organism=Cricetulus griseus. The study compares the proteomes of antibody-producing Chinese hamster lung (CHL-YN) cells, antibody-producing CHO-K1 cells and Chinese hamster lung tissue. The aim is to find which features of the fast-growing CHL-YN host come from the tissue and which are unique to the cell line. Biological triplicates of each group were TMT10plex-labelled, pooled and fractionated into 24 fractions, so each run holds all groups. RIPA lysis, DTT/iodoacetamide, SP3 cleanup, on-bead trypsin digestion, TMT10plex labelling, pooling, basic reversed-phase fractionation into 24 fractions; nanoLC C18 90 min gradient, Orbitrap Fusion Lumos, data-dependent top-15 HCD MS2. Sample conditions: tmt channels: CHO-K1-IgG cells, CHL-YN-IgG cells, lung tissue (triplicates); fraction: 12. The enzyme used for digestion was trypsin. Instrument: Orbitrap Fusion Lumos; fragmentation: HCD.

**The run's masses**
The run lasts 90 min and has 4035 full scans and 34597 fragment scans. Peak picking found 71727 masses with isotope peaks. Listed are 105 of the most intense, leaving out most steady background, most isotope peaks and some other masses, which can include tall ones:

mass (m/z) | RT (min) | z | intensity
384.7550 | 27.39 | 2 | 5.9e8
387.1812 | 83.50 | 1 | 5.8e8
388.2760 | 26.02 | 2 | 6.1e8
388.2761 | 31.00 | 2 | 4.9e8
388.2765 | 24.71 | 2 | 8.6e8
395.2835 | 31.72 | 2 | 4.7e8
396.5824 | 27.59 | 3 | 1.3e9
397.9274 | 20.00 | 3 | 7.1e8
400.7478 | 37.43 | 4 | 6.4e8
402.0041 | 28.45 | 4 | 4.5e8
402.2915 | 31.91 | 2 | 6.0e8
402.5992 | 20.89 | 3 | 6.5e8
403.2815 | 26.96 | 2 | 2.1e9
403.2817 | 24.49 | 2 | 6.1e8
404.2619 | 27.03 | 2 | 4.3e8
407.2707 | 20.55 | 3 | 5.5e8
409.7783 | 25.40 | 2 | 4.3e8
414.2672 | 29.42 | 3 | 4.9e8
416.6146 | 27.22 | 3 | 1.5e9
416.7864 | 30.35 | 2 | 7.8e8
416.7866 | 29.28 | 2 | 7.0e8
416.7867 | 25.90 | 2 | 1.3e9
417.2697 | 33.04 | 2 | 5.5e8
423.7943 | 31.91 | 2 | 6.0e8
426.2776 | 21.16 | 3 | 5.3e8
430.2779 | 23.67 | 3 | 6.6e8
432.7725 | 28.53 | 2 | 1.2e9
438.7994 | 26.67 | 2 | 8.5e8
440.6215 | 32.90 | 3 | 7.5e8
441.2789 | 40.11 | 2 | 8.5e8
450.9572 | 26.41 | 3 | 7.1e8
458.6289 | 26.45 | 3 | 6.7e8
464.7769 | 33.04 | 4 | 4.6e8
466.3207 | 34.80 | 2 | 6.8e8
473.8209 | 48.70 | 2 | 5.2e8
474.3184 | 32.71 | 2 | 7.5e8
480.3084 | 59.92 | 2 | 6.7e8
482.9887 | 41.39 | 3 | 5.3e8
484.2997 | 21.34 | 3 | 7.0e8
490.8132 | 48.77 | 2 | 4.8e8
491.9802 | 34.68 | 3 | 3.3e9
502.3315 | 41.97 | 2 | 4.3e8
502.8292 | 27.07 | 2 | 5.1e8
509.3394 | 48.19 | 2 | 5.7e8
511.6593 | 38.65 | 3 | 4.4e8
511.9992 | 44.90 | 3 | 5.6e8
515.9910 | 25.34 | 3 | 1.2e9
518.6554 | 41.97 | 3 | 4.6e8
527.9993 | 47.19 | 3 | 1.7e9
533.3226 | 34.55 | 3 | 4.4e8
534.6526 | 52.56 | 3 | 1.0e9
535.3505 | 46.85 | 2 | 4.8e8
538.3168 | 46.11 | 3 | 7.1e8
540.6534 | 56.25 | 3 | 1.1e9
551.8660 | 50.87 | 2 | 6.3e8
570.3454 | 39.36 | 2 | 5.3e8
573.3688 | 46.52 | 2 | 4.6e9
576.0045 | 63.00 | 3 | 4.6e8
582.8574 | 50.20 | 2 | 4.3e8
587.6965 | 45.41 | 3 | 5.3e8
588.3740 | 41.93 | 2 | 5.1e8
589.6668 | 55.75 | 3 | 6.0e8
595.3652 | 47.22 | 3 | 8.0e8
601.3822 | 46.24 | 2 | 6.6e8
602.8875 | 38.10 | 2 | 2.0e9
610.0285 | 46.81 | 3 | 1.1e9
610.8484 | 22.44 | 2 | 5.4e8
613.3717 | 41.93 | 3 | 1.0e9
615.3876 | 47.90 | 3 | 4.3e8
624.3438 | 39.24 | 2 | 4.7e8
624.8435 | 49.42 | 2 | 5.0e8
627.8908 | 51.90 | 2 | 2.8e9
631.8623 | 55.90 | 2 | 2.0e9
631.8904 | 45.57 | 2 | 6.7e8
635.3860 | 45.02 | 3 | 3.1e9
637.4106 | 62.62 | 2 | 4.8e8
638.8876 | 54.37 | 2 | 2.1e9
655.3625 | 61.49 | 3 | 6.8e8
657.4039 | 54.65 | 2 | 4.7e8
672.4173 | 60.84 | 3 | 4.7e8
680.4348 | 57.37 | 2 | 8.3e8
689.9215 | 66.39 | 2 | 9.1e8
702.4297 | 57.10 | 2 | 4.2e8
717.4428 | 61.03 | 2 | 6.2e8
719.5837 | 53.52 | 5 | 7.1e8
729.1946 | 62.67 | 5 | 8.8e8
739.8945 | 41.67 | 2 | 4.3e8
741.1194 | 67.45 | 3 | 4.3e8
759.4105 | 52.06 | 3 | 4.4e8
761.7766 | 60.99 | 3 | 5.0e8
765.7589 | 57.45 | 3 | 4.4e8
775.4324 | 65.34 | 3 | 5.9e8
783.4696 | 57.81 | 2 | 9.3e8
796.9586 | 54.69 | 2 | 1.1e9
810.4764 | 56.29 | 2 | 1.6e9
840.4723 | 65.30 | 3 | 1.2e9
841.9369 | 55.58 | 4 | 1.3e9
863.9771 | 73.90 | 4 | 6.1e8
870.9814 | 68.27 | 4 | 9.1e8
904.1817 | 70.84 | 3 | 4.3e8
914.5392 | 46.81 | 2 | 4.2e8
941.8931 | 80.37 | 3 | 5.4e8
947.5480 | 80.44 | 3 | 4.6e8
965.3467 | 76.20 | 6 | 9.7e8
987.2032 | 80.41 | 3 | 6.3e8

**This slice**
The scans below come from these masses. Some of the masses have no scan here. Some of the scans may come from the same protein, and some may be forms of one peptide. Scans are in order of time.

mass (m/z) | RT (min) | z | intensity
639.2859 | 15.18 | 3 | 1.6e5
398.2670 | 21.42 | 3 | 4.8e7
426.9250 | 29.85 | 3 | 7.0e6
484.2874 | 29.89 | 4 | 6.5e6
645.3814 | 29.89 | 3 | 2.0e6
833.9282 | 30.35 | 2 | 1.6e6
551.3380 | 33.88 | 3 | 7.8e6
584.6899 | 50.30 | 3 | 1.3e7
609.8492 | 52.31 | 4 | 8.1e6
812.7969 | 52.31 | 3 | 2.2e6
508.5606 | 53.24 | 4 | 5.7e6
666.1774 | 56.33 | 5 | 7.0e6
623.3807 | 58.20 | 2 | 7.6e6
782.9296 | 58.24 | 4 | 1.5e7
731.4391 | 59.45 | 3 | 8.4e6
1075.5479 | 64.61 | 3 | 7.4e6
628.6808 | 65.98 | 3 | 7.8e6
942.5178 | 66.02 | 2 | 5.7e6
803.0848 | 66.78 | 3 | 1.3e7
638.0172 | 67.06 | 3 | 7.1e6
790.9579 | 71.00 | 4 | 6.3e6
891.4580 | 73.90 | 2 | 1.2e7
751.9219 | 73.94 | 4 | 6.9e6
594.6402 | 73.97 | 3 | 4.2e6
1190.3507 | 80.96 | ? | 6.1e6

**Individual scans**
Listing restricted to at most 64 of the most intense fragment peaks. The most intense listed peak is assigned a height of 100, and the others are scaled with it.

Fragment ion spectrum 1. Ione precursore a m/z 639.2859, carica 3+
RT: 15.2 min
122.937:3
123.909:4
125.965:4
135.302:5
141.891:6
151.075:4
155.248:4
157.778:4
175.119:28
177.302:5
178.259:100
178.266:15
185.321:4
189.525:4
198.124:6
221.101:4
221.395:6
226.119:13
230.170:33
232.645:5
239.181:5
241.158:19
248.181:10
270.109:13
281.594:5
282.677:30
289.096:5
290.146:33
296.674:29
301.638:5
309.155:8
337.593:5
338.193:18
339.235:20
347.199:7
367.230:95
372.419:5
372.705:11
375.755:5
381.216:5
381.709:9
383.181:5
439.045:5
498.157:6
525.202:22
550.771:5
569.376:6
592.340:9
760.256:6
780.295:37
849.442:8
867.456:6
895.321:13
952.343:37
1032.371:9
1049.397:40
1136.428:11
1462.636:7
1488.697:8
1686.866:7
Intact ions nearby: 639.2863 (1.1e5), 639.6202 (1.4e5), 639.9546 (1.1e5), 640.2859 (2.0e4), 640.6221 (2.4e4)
First choice: [TMT6plex]-HPQTSSPGDSC[Carbamidomethyl]QDDR, secure
Protein: Erbin (Erbin, A0A8C2MEX1)
What each peak is: 175.119 [y1], 290.146 [y2], 780.295 [y6], 895.321 [y7], 952.343 [y8], 1049.397 [y9], 525.202 [y9(2+)], 1136.428 [y10], 367.230 [b1], 232.645 [b2(2+)], 592.340 [b3], 296.674 [b3(2+)], 347.199 [b4(2+)], 867.456 [b6], 1032.371 [y9-17], 338.193 [b4-18(2+)], 381.709 [b5-18(2+)], 849.442 [b6-18], 339.235 [a1], 198.124 [internal PQ-28], 226.119 [internal PQ], 270.109 [internal PGD], 289.096 [internal C[Carbamidomethyl]Q], 230.170 [whole tag]

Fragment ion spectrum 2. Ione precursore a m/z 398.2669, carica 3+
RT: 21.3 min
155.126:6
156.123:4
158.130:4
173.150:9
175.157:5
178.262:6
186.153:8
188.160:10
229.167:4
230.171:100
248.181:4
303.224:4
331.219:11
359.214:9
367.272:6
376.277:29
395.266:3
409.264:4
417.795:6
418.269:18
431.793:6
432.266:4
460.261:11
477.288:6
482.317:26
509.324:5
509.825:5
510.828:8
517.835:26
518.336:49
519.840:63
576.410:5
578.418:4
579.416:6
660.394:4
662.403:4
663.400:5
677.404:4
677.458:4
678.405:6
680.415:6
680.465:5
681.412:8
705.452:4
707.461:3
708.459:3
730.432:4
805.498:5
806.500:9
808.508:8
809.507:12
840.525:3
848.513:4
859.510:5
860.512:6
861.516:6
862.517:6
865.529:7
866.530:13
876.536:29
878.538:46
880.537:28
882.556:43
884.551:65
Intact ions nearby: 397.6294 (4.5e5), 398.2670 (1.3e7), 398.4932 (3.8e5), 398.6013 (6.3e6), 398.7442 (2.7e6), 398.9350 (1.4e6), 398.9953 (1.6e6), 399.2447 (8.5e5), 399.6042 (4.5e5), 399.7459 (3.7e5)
First choice: unassigned

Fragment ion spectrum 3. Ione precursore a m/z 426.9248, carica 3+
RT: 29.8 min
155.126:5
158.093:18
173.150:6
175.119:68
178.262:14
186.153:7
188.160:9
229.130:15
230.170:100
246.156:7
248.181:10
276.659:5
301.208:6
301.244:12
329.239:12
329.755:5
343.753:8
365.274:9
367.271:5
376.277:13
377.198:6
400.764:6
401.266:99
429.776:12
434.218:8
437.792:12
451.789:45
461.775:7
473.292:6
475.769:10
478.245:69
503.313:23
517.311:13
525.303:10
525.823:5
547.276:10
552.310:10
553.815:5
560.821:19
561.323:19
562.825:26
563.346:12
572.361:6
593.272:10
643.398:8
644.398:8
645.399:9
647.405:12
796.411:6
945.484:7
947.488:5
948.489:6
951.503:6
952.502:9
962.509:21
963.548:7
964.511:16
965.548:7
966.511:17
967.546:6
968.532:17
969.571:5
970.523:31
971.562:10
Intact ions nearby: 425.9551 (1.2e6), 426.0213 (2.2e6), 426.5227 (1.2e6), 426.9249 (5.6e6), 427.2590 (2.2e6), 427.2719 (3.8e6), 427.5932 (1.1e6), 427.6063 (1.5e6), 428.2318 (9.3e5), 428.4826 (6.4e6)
First choice: [TMT6plex]-VK[TMT6plex]DTMAR, secure
Protein: Structural maintenance of chromosomes protein (Smc3, A0A9J7FPC2)
What each peak is: 175.119 [y1], 246.156 [y2], 377.198 [y3], 478.245 [y4], 593.272 [y5], 475.769 [y6(2+)], 329.239 [b1], 343.753 [b2(2+)], 401.266 [b3(2+)], 451.789 [b4(2+)], 517.311 [b5(2+)], 158.093 [y1-17], 229.130 [y2-17], 301.244 [a1], 230.170 [whole tag]

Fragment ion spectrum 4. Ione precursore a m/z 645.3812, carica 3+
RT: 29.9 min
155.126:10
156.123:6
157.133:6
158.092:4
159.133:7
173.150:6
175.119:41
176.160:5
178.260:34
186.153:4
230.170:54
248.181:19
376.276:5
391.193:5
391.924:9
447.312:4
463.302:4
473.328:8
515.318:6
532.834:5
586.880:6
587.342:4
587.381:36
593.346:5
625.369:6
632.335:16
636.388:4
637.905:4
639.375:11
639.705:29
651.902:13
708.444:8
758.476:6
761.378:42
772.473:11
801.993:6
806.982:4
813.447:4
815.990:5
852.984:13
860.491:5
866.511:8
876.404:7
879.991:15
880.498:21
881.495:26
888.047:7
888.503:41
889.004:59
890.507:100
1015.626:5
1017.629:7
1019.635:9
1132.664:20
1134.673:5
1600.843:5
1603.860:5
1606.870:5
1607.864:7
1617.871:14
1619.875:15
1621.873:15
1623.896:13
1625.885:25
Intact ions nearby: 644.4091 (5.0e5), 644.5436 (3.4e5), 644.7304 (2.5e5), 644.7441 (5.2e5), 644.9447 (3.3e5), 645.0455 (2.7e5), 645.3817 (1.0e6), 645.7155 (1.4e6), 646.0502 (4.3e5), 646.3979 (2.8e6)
First choice: [TMT6plex]-NK[TMT6plex]K[TMT6plex]DELQSER, secure
Protein: Structural maintenance of chromosomes protein (Smc3, A0A9J7FPC2)
What each peak is: 175.119 [y1], 391.193 [y3], 632.335 [y5], 761.378 [y6], 876.404 [y7], 587.381 [b4(2+)], 651.902 [b5(2+)], 708.444 [b6(2+)], 772.473 [b7(2+)], 815.990 [b8(2+)], 158.092 [y1-17], 806.982 [b8-18(2+)], 639.375 [precursor-18(3+)], 639.705 [precursor-17(3+)], 230.170 [whole tag]

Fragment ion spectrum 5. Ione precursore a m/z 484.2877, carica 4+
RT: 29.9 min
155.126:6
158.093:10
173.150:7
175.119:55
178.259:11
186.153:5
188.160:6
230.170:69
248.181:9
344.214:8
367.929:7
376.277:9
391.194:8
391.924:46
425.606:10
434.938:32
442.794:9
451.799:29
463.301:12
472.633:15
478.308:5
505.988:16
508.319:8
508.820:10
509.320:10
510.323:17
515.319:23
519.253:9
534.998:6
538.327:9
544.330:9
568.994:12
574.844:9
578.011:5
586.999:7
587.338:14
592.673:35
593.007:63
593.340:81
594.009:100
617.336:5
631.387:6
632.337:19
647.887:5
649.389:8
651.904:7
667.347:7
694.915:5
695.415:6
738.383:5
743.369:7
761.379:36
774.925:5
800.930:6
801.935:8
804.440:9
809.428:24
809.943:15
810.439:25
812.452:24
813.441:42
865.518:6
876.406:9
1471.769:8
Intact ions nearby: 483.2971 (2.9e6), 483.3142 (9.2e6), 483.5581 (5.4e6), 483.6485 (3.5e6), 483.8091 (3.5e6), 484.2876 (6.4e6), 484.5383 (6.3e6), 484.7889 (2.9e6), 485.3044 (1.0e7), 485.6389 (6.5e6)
The same neutral mass as scan 4, at another charge and at about the same time. Recurring here: scan 4's b5(2+), y1, y3, y5, y6 and y7.
First choice: [TMT6plex]-NK[TMT6plex]K[TMT6plex]DELQSER, secure
Protein: Structural maintenance of chromosomes protein (Smc3, A0A9J7FPC2)
What each peak is: 175.119 [y1], 391.194 [y3], 519.253 [y4], 632.337 [y5], 761.379 [y6], 876.406 [y7], 617.336 [y8(2+)], 344.214 [b1], 391.924 [b4(3+)], 651.904 [b5(2+)], 434.938 [b5(3+)], 472.633 [b6(3+)], 515.319 [b7(3+)], 544.330 [b8(3+)], 587.338 [b9(3+)], 158.093 [y1-17], 743.369 [y6-18], 230.170 [whole tag]

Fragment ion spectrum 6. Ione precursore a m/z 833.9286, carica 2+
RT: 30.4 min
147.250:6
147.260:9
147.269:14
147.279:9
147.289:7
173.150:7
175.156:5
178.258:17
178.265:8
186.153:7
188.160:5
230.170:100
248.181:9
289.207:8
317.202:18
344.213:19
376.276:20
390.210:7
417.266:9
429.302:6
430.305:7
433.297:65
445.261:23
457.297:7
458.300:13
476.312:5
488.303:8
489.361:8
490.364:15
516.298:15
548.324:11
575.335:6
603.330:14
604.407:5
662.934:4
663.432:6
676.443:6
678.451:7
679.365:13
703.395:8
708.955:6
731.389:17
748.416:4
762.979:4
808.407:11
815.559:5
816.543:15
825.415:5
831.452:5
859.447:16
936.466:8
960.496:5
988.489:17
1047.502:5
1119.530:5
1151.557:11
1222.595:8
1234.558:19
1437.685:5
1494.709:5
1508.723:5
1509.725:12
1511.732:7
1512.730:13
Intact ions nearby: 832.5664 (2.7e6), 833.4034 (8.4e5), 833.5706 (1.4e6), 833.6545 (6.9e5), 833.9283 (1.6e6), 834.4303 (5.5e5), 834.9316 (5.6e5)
First choice: [TMT6plex]-SQASQQEMDGK[TMT6plex], secure
Protein: Golgin subfamily A member 4 isoform X2 (Golga4, A0A9J7FX88)
What each peak is: 376.276 [y1], 433.297 [y2], 548.324 [y3], 679.365 [y4], 808.407 [y5], 936.466 [y6], 1151.557 [y8], 1222.595 [y9], 317.202 [b1], 445.261 [b2], 516.298 [b3], 603.330 [b4], 731.389 [b5], 859.447 [b6], 988.489 [b7], 1119.530 [b8], 1234.558 [b9], 1047.502 [y7-17], 289.207 [a1], 417.266 [a2], 488.303 [a3], 575.335 [a4], 703.395 [a5], 831.452 [a6], 960.496 [a7], 825.415 [precursor-17(2+)], 230.170 [whole tag]

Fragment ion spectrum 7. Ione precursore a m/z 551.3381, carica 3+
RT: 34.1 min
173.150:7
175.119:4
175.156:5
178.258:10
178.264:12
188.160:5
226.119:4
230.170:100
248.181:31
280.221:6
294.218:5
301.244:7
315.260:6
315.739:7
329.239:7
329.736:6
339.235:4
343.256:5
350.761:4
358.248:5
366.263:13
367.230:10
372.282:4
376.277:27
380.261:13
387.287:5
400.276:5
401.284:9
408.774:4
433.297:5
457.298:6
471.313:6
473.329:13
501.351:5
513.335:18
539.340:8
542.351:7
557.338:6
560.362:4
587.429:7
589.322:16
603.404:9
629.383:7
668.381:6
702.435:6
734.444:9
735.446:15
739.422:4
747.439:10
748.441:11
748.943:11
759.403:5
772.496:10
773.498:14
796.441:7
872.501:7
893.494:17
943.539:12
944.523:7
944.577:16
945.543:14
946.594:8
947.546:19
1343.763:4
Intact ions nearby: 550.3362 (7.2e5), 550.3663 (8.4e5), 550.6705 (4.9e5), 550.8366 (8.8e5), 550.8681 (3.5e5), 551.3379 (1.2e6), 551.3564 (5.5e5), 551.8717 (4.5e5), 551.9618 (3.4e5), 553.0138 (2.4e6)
First choice: [TMT6plex]-K[TMT6plex]ATPGAEYK[TMT6plex], secure
Protein: RRP12-like protein (I79_003416, G3GZW7)
What each peak is: 376.277 [y1], 539.340 [y2], 668.381 [y3], 739.422 [y4], 796.441 [y5], 893.494 [y6], 587.429 [b1], 294.218 [b1(2+)], 329.736 [b2(2+)], 380.261 [b3(2+)], 457.298 [b5(2+)], 557.338 [b7(2+)], 230.170 [whole tag]

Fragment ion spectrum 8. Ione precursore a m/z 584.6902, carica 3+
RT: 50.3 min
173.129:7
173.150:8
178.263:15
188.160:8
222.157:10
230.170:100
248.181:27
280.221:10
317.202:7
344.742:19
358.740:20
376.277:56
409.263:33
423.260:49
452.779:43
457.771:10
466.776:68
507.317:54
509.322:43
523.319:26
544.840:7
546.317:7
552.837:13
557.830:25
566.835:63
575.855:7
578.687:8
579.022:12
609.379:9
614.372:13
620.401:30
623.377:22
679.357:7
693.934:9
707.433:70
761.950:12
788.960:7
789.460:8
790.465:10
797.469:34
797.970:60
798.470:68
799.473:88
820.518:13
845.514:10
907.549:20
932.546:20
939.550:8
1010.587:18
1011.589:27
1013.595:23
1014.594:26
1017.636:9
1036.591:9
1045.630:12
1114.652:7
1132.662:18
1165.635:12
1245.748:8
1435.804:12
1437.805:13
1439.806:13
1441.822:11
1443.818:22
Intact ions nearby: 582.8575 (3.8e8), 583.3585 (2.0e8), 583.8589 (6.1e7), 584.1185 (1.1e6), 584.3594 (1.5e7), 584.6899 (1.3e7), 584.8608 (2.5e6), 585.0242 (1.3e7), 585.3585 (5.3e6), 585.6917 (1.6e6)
First choice: [TMT6plex]-K[TMT6plex]EESISLMK[TMT6plex], secure
Protein: Structural maintenance of chromosomes protein (Smc3, A0A9J7FPC2)
What each peak is: 376.277 [y1], 507.317 [y2], 620.401 [y3], 707.433 [y4], 820.518 [y5], 907.549 [y6], 1036.591 [y7], 1165.635 [y8], 358.740 [b2(2+)], 845.514 [b3], 423.260 [b3(2+)], 932.546 [b4], 466.776 [b4(2+)], 1045.630 [b5], 523.319 [b5(2+)], 1132.662 [b6], 566.835 [b6(2+)], 1245.748 [b7], 623.377 [b7(2+)], 457.771 [b4-18(2+)], 1114.652 [b6-18], 557.830 [b6-18(2+)], 614.372 [b7-18(2+)], 1017.636 [a5], 578.687 [precursor-18(3+)], 230.170 [whole tag], 579.022 [precursor-18(3+)+i]

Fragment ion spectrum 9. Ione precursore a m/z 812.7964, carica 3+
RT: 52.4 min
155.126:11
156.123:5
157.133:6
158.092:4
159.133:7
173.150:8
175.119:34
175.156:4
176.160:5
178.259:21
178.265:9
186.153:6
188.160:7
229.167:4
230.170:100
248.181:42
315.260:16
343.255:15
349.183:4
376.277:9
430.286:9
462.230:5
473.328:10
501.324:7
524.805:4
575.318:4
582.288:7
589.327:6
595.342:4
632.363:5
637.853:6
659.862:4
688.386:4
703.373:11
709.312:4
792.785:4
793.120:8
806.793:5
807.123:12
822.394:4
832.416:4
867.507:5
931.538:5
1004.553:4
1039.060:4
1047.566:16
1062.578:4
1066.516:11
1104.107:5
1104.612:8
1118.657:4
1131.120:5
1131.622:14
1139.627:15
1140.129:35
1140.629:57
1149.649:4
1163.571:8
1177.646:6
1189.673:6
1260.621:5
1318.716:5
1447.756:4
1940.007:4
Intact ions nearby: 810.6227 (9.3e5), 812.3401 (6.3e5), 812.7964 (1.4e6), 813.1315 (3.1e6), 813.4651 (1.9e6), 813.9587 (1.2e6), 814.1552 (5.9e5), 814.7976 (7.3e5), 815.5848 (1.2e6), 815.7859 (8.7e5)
First choice: [TMT6plex]-ISAMK[TMT6plex]EEK[TMT6plex]EQLSAER, secure
Protein: Structural maintenance of chromosomes protein (Smc3, A0A9J7FPC2)
What each peak is: 175.119 [y1], 462.230 [y4], 575.318 [y5], 703.373 [y6], 832.416 [y7], 1189.673 [y8], 595.342 [y8(2+)], 1318.716 [y9], 659.862 [y9(2+)], 1447.756 [y10], 1047.566 [y14(2+)], 343.255 [b1], 430.286 [b2], 501.324 [b3], 632.363 [b4], 1118.657 [b6], 867.507 [b9(2+)], 931.538 [b10(2+)], 158.092 [y1-17], 1039.060 [y14-17(2+)], 315.260 [a1], 473.328 [a3], 806.793 [precursor-18(3+)], 807.123 [precursor-17(3+)], 230.170 [whole tag]

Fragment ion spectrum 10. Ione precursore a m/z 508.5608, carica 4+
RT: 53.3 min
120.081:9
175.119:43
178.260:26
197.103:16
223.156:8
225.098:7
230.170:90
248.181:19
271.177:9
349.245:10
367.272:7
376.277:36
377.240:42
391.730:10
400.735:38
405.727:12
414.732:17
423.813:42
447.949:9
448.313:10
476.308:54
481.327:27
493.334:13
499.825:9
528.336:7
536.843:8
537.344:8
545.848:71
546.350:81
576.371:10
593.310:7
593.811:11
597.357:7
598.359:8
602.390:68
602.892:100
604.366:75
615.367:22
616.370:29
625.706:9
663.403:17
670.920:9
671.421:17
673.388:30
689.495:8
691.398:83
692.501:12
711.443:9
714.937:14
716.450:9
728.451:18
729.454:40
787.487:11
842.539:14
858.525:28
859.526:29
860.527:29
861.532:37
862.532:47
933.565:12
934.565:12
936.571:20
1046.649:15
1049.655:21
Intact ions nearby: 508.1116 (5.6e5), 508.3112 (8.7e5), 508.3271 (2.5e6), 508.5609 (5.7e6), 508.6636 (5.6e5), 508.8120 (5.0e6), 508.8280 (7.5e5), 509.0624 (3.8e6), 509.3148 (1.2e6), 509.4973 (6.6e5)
First choice: [TMT6plex]-FVQSHLEDLK[TMT6plex]K[TMT6plex], secure
Protein: RRP12-like protein (I79_003416, G3GZW7)
What each peak is: 376.277 [y1], 367.272 [y2(2+)], 423.813 [y3(2+)], 481.327 [y4(2+)], 545.848 [y5(2+)], 602.390 [y6(2+)], 670.920 [y7(2+)], 377.240 [b1], 476.308 [b2], 604.366 [b3], 691.398 [b4], 414.732 [b5(2+)], 593.310 [b8(2+)], 536.843 [y5-18(2+)], 673.388 [b4-18], 405.727 [b5-18(2+)], 349.245 [a1], 448.313 [a2], 576.371 [a3], 663.403 [a4], 120.081 [imm(F)], 230.170 [whole tag], 537.344 [y5-18(2+)+i], 546.350 [y5(2+)+i], 602.892 [y6(2+)+i]

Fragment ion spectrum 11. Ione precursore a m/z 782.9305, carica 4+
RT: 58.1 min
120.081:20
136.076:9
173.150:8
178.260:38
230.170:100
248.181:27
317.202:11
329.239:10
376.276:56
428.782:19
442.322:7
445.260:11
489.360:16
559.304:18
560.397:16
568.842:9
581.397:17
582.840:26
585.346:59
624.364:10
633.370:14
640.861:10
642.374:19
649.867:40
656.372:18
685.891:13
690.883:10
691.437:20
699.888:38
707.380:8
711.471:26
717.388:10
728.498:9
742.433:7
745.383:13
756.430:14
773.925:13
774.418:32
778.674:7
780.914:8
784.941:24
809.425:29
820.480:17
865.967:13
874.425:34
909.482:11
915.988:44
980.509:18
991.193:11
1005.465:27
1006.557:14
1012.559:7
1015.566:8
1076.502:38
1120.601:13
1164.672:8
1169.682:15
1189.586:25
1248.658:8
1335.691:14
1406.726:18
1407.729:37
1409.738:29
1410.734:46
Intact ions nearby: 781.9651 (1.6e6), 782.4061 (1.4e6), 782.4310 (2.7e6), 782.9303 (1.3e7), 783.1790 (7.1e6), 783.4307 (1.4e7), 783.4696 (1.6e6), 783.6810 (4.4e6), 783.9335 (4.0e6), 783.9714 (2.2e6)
First choice: [TMT6plex]-VLRPPGGGSNFSLGFDEPSEQPVRK[TMT6plex], secure
Protein: 5'(3')-deoxyribonucleotidase, cytosolic type (I79_000934, G3GTF3)
What each peak is: 376.276 [y1], 728.498 [y4], 428.782 [y5(2+)], 1169.682 [y8], 585.346 [y8(2+)], 649.867 [y9(2+)], 707.380 [y10(2+)], 780.914 [y11(2+)], 809.425 [y12(2+)], 865.967 [y13(2+)], 909.482 [y14(2+)], 329.239 [b1], 442.322 [b2], 1164.672 [b10], 582.840 [b10(2+)], 656.372 [b11(2+)], 699.888 [b12(2+)], 756.430 [b13(2+)], 784.941 [b14(2+)], 915.988 [b16(2+)], 980.509 [b17(2+)], 711.471 [y4-17], 640.861 [y9-18(2+)], 581.397 [b3-17], 690.883 [b12-18(2+)], 778.674 [precursor-17(4+)], 120.081 [imm(F)], 230.170 [whole tag]

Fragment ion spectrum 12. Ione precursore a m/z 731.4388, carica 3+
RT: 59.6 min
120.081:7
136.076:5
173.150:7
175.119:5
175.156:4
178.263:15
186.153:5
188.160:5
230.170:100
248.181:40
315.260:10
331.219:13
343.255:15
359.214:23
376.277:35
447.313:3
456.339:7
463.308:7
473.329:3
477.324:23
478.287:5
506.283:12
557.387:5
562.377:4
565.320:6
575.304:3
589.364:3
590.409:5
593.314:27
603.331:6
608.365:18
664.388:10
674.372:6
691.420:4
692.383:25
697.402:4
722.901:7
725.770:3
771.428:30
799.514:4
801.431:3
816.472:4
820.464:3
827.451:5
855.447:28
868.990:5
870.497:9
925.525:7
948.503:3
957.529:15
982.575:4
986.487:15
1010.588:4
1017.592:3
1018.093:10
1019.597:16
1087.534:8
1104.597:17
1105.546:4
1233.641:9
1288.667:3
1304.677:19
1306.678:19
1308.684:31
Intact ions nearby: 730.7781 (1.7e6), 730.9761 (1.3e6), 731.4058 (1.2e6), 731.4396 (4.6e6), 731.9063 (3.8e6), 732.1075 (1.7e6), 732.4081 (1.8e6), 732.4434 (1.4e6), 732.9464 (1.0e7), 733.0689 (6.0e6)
First choice: [TMT6plex]-LLTLESEK[TMT6plex]EEVSK[TMT6plex], secure
Protein: Golgin subfamily A member 4 isoform X2 (Golga4, A0A9J7FX88)
What each peak is: 376.277 [y1], 463.308 [y2], 562.377 [y3], 691.420 [y4], 820.464 [y5], 589.364 [y6(2+)], 697.402 [y8(2+)], 868.990 [y11(2+)], 925.525 [y12(2+)], 343.255 [b1], 456.339 [b2], 557.387 [b3], 799.514 [b5], 315.260 [a1], 725.770 [precursor-17(3+)], 230.170 [whole tag]
Looks chimeric with: [TMT6plex]-EFSVYMTK[TMT6plex] (2+), giving 477.324 [y2], 506.283 [b2], 593.314 [b3], 608.365 [y3], 692.383 [b4], 771.428 [y4], 855.447 [b5], 870.497 [y5], 957.529 [y6], 986.487 [b6], 1087.534 [b7], 1104.597 [y7]

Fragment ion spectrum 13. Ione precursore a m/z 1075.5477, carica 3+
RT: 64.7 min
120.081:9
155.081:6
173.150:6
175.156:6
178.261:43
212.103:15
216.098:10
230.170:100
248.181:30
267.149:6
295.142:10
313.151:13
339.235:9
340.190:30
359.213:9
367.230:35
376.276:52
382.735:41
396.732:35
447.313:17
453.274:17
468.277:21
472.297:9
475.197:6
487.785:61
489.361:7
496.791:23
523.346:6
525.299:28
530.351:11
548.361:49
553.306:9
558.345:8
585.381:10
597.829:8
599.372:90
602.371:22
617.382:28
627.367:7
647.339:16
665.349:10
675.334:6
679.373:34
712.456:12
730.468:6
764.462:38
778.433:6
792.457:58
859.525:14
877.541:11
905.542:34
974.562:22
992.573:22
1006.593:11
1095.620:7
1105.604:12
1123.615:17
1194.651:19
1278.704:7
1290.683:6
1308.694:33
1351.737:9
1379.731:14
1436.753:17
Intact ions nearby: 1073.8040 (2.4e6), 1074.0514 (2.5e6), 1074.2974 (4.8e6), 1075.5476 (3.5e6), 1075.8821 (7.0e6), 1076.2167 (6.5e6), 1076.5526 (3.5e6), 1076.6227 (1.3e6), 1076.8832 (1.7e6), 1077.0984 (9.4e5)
First choice: no peptide assigned

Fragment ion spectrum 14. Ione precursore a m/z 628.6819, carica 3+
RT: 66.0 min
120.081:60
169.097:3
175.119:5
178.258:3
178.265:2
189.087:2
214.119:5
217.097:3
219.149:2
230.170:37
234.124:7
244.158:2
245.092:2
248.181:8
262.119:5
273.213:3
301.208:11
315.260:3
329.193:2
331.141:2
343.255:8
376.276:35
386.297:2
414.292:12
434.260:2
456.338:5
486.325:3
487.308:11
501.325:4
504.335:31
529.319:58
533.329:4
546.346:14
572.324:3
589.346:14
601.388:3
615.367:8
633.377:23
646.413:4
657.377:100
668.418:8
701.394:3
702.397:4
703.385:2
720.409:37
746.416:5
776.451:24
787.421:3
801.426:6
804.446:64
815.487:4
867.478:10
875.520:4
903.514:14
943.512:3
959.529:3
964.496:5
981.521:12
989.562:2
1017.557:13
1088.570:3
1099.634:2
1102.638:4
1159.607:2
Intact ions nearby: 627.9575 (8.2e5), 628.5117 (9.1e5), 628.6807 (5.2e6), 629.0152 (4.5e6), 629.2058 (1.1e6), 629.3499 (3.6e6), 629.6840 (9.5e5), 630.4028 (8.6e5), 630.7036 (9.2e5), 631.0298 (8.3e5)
First choice: [TMT6plex]-ALDQFVNFSEQK[TMT6plex], secure
Protein: Structural maintenance of chromosomes protein (Smc3, A0A9J7FPC2)
What each peak is: 376.276 [y1], 504.335 [y2], 633.377 [y3], 720.409 [y4], 867.478 [y5], 981.521 [y6], 301.208 [b1], 414.292 [b2], 529.319 [b3], 657.377 [b4], 804.446 [b5], 903.514 [b6], 1017.557 [b7], 486.325 [y2-18], 487.308 [y2-17], 244.158 [y2-17(2+)], 615.367 [y3-18], 702.397 [y4-18], 703.385 [y4-17], 964.496 [y6-17], 787.421 [b5-17], 273.213 [a1], 386.297 [a2], 501.325 [a3], 776.451 [a5], 875.520 [a6], 989.562 [a7], 214.119 [internal VN], 234.124 [internal NF-28], 262.119 [internal NF], 120.081 [imm(F)], 230.170 [whole tag]

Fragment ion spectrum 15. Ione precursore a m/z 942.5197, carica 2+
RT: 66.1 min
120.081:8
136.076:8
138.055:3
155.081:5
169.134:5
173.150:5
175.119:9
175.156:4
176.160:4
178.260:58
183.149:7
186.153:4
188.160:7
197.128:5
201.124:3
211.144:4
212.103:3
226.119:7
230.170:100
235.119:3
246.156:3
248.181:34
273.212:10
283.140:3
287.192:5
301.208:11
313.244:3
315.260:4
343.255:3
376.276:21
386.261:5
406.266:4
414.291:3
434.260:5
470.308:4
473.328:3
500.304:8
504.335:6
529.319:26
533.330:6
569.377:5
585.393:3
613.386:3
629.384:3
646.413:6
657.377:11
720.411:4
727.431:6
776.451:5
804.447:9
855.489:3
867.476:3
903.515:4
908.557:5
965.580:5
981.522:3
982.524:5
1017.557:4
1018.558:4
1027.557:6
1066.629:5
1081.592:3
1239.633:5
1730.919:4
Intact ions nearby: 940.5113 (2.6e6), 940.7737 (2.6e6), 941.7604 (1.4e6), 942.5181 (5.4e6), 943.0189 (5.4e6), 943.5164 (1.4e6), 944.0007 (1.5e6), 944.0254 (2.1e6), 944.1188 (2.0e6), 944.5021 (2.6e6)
The same neutral mass as scan 14, at another charge and at about the same time. Recurring here: scan 14's b5, b6, b7, y1, y2, y4, y5 and y6.
First choice: [TMT6plex]-ALDQFVNFSEQK[TMT6plex], secure
Protein: Structural maintenance of chromosomes protein (Smc3, A0A9J7FPC2)
What each peak is: 376.276 [y1], 504.335 [y2], 720.411 [y4], 867.476 [y5], 981.522 [y6], 301.208 [b1], 414.291 [b2], 529.319 [b3], 657.377 [b4], 804.447 [b5], 903.515 [b6], 1017.557 [b7], 273.212 [a1], 629.384 [a4], 776.451 [a5], 120.081 [imm(F)], 230.170 [whole tag], 1018.558 [b7+i]

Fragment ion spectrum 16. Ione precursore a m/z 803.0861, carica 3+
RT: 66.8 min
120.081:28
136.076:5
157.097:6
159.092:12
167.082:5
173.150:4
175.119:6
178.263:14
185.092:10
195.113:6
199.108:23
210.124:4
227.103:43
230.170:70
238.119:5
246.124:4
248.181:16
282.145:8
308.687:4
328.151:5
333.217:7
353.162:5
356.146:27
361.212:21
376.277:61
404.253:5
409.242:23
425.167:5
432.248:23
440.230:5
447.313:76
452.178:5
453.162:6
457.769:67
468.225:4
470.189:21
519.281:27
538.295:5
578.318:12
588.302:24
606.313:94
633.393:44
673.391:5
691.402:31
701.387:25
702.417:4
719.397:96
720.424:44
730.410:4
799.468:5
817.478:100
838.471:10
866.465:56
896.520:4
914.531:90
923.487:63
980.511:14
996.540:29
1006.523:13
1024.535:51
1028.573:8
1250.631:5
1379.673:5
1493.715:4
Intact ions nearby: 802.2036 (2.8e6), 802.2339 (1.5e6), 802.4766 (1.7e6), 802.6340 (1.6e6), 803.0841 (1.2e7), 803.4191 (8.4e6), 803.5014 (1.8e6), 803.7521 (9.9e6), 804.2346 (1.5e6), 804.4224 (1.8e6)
First choice: [TMT6plex]-MASSIFGTPEENPPSWAK[TMT6plex], secure
Protein: 5'(3')-deoxyribonucleotidase, cytosolic type (I79_000934, G3GTF3)
What each peak is: 376.277 [y1], 447.313 [y2], 633.393 [y3], 720.424 [y4], 817.478 [y5], 409.242 [y5(2+)], 914.531 [y6], 457.769 [y6(2+)], 1028.573 [y7], 361.212 [b1], 432.248 [b2], 519.281 [b3], 606.313 [b4], 719.397 [b5], 866.465 [b6], 923.487 [b7], 1024.535 [b8], 1250.631 [b10], 1379.673 [b11], 1493.715 [b12], 308.687 [y3-17(2+)], 702.417 [y4-18], 799.468 [y5-18], 896.520 [y6-18], 588.302 [b4-18], 701.387 [b5-18], 1006.523 [b8-18], 333.217 [a1], 404.253 [a2], 578.318 [a4], 691.402 [a5], 838.471 [a6], 996.540 [a8], 157.097 [internal PS-28], 167.082 [internal PS-18], 185.092 [internal PS], 195.113 [internal PP], 199.108 [internal TP], 227.103 [internal PE], 282.145 [internal PPS], 328.151 [internal TPE], 356.146 [internal PEE], 468.225 [internal PPSW], 470.189 [internal PEEN], 120.081 [imm(F)], 159.092 [imm(W)], 230.170 [whole tag]

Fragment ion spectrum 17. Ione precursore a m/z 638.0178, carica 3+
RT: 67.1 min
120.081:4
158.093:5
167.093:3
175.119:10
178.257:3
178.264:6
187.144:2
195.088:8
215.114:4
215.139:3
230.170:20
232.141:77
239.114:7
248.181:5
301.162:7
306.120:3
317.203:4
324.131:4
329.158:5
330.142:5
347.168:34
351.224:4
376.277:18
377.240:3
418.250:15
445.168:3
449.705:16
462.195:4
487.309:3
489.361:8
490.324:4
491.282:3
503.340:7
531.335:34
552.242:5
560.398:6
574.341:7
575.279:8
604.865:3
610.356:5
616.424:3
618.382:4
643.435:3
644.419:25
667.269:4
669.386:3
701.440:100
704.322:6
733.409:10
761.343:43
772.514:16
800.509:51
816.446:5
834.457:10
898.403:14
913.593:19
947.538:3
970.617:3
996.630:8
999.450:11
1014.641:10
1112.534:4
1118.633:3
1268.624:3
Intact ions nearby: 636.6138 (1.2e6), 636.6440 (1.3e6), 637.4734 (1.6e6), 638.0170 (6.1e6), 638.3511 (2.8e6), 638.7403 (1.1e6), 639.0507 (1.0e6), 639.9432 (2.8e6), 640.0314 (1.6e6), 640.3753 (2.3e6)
First choice: [TMT6plex]-STLLGVLTHGELDN[Deamidated]GR, secure
Protein: GTP-binding protein 1 (Gtpbp1, A0A8C2MJ36)
What each peak is: 175.119 [y1], 232.141 [y2], 347.168 [y3], 462.195 [y4], 575.279 [y5], 704.322 [y6], 761.343 [y7], 898.403 [y8], 449.705 [y8(2+)], 999.450 [y9], 1112.534 [y10], 1268.624 [y12], 317.203 [b1], 418.250 [b2], 531.335 [b3], 644.419 [b4], 701.440 [b5], 800.509 [b6], 913.593 [b7], 1014.641 [b8], 604.865 [b10(2+)], 669.386 [b11(2+)], 158.093 [y1-17], 215.114 [y2-17], 329.158 [y3-18], 330.142 [y3-17], 445.168 [y4-17], 996.630 [b8-18], 503.340 [a3], 616.424 [a4], 772.514 [a6], 167.093 [internal HG-28], 187.144 [internal TL-28], 195.088 [internal HG], 215.139 [internal TL], 239.114 [internal TH], 306.120 [internal HGE-18], 324.131 [internal HGE], 230.170 [whole tag]

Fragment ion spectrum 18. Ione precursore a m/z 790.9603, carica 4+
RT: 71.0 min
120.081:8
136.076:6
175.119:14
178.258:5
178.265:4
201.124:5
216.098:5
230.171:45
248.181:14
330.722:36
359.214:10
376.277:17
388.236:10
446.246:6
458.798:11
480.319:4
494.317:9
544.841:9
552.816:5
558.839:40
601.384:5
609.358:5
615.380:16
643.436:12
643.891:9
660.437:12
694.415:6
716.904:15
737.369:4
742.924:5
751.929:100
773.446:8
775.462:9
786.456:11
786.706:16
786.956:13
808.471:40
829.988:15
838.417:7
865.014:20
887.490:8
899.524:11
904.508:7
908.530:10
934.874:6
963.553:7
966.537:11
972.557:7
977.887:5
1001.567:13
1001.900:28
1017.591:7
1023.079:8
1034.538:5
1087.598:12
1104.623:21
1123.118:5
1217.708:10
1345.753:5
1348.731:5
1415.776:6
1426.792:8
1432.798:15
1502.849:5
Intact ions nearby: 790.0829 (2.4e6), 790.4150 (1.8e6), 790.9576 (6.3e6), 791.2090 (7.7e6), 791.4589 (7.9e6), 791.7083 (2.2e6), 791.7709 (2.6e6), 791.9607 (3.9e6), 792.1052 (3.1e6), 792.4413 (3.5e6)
First choice: [TMT6plex]-ESLK[TMT6plex]AELGTDLLSQLSLEDQK[TMT6plex]R, secure
Protein: Structural maintenance of chromosomes protein (Smc3, A0A9J7FPC2)
What each peak is: 175.119 [y1], 660.437 [y3], 330.722 [y3(2+)], 775.462 [y4], 388.236 [y4(2+)], 904.508 [y5], 1017.591 [y6], 1104.623 [y7], 552.816 [y7(2+)], 1217.708 [y8], 609.358 [y8(2+)], 1432.798 [y10], 716.904 [y10(2+)], 773.446 [y11(2+)], 829.988 [y12(2+)], 966.537 [y15(2+)], 1023.079 [y16(2+)], 1087.598 [y17(2+)], 1123.118 [y18(2+)], 934.874 [y21(3+)], 359.214 [b1], 446.246 [b2], 458.798 [b4(2+)], 494.317 [b5(2+)], 558.839 [b6(2+)], 615.380 [b7(2+)], 643.891 [b8(2+)], 694.415 [b9(2+)], 1502.849 [b10], 751.929 [b10(2+)], 808.471 [b11(2+)], 865.014 [b12(2+)], 908.530 [b13(2+)], 972.557 [b14(2+)], 1415.776 [y10-17], 742.924 [b10-18(2+)], 899.524 [b13-18(2+)], 963.553 [b14-18(2+)], 786.456 [precursor-18(4+)], 786.706 [precursor-17(4+)], 201.124 [internal SL], 216.098 [internal SQ], 230.171 [whole tag], 786.956 [precursor-17(4+)+i]

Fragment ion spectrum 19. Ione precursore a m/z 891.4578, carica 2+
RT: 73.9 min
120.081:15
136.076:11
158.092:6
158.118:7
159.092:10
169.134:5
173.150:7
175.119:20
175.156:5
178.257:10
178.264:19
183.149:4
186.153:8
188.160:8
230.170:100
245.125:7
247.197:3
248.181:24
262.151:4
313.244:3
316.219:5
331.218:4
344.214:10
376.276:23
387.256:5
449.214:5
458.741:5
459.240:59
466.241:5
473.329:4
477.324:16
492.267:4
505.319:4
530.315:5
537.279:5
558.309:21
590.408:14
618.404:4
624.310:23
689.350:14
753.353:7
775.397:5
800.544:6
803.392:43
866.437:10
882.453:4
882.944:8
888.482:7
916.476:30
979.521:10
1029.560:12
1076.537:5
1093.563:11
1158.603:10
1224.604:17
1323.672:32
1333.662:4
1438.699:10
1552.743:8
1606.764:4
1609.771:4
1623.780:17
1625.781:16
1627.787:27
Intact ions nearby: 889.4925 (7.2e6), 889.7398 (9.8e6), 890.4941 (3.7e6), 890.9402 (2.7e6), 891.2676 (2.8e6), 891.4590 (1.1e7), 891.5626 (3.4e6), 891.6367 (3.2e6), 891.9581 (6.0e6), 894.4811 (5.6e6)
First choice: [TMT6plex]-NDVMNLLESAGFSR, secure
Protein: Structural maintenance of chromosomes protein (Smc3, A0A9J7FPC2)
What each peak is: 175.119 [y1], 262.151 [y2], 466.241 [y4], 537.279 [y5], 624.310 [y6], 753.353 [y7], 866.437 [y8], 979.521 [y9], 1093.563 [y10], 1224.604 [y11], 1323.672 [y12], 1438.699 [y13], 344.214 [b1], 459.240 [b2], 558.309 [b3], 689.350 [b4], 803.392 [b5], 916.476 [b6], 1029.560 [b7], 1158.603 [b8], 158.092 [y1-17], 245.125 [y2-17], 449.214 [y4-17], 1076.537 [y10-17], 316.219 [a1], 530.315 [a3], 775.397 [a5], 888.482 [a6], 882.453 [precursor-18(2+)], 882.944 [precursor-17(2+)], 120.081 [imm(F)], 230.170 [whole tag]

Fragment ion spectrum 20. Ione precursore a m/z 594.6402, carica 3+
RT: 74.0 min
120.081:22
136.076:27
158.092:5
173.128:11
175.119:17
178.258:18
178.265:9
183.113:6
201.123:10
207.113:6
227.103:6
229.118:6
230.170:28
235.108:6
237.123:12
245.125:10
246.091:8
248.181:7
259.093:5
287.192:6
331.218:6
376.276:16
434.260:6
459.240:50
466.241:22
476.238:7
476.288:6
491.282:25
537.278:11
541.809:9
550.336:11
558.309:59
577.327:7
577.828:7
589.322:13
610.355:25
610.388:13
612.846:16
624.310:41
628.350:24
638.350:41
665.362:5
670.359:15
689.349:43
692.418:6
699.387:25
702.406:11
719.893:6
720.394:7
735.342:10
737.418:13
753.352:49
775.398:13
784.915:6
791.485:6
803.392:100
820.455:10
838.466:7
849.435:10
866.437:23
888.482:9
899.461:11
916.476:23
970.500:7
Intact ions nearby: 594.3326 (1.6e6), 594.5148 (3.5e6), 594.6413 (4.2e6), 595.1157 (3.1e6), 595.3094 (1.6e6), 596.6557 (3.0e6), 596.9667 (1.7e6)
The same neutral mass as scan 19, in a different charge state and at about the same time. Shared peaks include scan 19's b5, b6, y1, y4, y5, y6, y7 and y8.
First choice: [TMT6plex]-NDVMNLLESAGFSR, secure
Protein: Structural maintenance of chromosomes protein (Smc3, A0A9J7FPC2)
What each peak is: 175.119 [y1], 466.241 [y4], 537.278 [y5], 624.310 [y6], 753.352 [y7], 866.437 [y8], 459.240 [b2], 558.309 [b3], 689.349 [b4], 803.392 [b5], 916.476 [b6], 158.092 [y1-17], 245.125 [y2-17], 735.342 [y7-18], 775.398 [a5], 888.482 [a6], 207.113 [internal FS-28], 235.108 [internal FS], 246.091 [internal MN], 120.081 [imm(F)], 230.170 [whole tag]
Looks chimeric with: [TMT6plex]-GFGFVTYATVEEVDAAMNARPHK[TMT6plex] (5+), giving 376.276 [y1], 434.260 [b2], 491.282 [b3], 610.388 [y3], 638.350 [b4], 737.418 [b5], 838.466 [b6]

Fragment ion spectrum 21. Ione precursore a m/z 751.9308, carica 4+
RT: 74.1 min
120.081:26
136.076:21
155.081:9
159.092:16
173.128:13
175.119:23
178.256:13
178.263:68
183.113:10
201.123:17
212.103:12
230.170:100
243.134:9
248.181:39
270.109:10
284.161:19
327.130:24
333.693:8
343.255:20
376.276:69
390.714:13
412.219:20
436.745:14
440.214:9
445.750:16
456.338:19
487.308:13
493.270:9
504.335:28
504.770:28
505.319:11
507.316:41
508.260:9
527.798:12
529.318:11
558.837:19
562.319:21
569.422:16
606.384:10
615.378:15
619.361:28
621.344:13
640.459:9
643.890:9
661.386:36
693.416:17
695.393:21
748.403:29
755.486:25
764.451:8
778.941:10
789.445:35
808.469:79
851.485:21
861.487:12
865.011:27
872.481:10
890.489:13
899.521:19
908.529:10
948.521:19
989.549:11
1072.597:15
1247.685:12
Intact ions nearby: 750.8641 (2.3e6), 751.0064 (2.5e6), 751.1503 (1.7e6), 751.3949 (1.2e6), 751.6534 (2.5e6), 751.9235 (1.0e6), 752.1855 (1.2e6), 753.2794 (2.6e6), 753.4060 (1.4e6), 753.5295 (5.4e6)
Against scan 18, this peptide measures about 156.12 Da lighter. The peaks in common include scan 18's b6(2+), b7(2+), b8(2+), b11(2+), b12(2+) and b13(2+). Shifted by that mass, divided by the ion's charge: scan 18's y5 to 748.403 (y4 here), y6 to 861.487 (y5 here), y7 to 948.521 (y6 here), y11(2+) to 695.393 (y10(2+) here).
First choice: [TMT6plex]-ESLK[TMT6plex]AELGTDLLSQLSLEDQK[TMT6plex], secure
Protein: Structural maintenance of chromosomes protein (Smc3, A0A9J7FPC2)
What each peak is: 376.276 [y1], 504.335 [y2], 619.361 [y3], 748.403 [y4], 861.487 [y5], 948.521 [y6], 695.393 [y10(2+)], 558.837 [b6(2+)], 615.378 [b7(2+)], 643.890 [b8(2+)], 808.469 [b11(2+)], 865.011 [b12(2+)], 908.529 [b13(2+)], 487.308 [y2-17], 899.521 [b13-18(2+)], 230.170 [whole tag]

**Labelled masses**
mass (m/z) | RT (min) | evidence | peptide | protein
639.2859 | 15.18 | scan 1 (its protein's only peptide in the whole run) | [TMT6plex]-HPQTSSPGDSC[Carbamidomethyl]QDDR | Erbin (rests on one peptide)
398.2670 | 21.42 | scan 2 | unknown | -
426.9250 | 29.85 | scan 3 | [TMT6plex]-VK[TMT6plex]DTMAR | Smc3
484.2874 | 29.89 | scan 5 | [TMT6plex]-NK[TMT6plex]K[TMT6plex]DELQSER | Smc3
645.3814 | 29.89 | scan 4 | [TMT6plex]-NK[TMT6plex]K[TMT6plex]DELQSER | Smc3
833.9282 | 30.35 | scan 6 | [TMT6plex]-SQASQQEMDGK[TMT6plex] | Golga4
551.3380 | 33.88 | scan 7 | [TMT6plex]-K[TMT6plex]ATPGAEYK[TMT6plex] | RRP12-like protein (G3GZW7)
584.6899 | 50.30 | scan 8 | [TMT6plex]-K[TMT6plex]EESISLMK[TMT6plex] | Smc3
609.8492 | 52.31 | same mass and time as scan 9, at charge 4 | [TMT6plex]-ISAMK[TMT6plex]EEK[TMT6plex]EQLSAER | Smc3
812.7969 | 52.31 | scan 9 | [TMT6plex]-ISAMK[TMT6plex]EEK[TMT6plex]EQLSAER | Smc3
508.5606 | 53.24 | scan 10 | [TMT6plex]-FVQSHLEDLK[TMT6plex]K[TMT6plex] | RRP12-like protein (G3GZW7)
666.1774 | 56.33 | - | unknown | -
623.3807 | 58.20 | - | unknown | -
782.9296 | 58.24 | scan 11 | [TMT6plex]-VLRPPGGGSNFSLGFDEPSEQPVRK[TMT6plex] | 5'(3')-deoxyribonucleotidase, cytosolic type (G3GTF3)
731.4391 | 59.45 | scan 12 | [TMT6plex]-LLTLESEK[TMT6plex]EEVSK[TMT6plex] | Golga4
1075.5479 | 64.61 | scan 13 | unknown | -
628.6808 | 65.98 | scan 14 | [TMT6plex]-ALDQFVNFSEQK[TMT6plex] | Smc3
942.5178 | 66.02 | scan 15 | [TMT6plex]-ALDQFVNFSEQK[TMT6plex] | Smc3
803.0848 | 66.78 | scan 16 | [TMT6plex]-MASSIFGTPEENPPSWAK[TMT6plex] | 5'(3')-deoxyribonucleotidase, cytosolic type (G3GTF3)
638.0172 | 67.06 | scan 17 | [TMT6plex]-STLLGVLTHGELDN[Deamidated]GR | Gtpbp1
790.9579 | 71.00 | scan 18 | [TMT6plex]-ESLK[TMT6plex]AELGTDLLSQLSLEDQK[TMT6plex]R | Smc3
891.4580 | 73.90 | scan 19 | [TMT6plex]-NDVMNLLESAGFSR | Smc3
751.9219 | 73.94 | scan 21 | [TMT6plex]-ESLK[TMT6plex]AELGTDLLSQLSLEDQK[TMT6plex] | Smc3
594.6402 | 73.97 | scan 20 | [TMT6plex]-NDVMNLLESAGFSR | Smc3
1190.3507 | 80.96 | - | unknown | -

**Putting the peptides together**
- Scans 3, 4, 5, 8, 9, 14, 15, 18, 19, 20 and 21: 8 peptides of Structural maintenance of chromosomes protein (Smc3, A0A9J7FPC2). These scans cover residues 119-132, 172-180, 281-295, 460-469, 775-796, 873-879 and 986-997 of its 1217 residues.
- Scans 6 and 12: 2 peptides of Golgin subfamily A member 4 isoform X2 (Golga4, A0A9J7FX88). These scans cover residues 1126-1138 and 1925-1935 of its 2271 residues.
- Scans 7 and 10: 2 peptides of RRP12-like protein (I79_003416, G3GZW7). These scans cover residues 907-917 and 1319-1327 of its 1390 residues.
- Scans 11 and 16: 2 peptides of 5'(3')-deoxyribonucleotidase, cytosolic type (I79_000934, G3GTF3). These scans cover residues 3-27 and 30-47 of its 236 residues.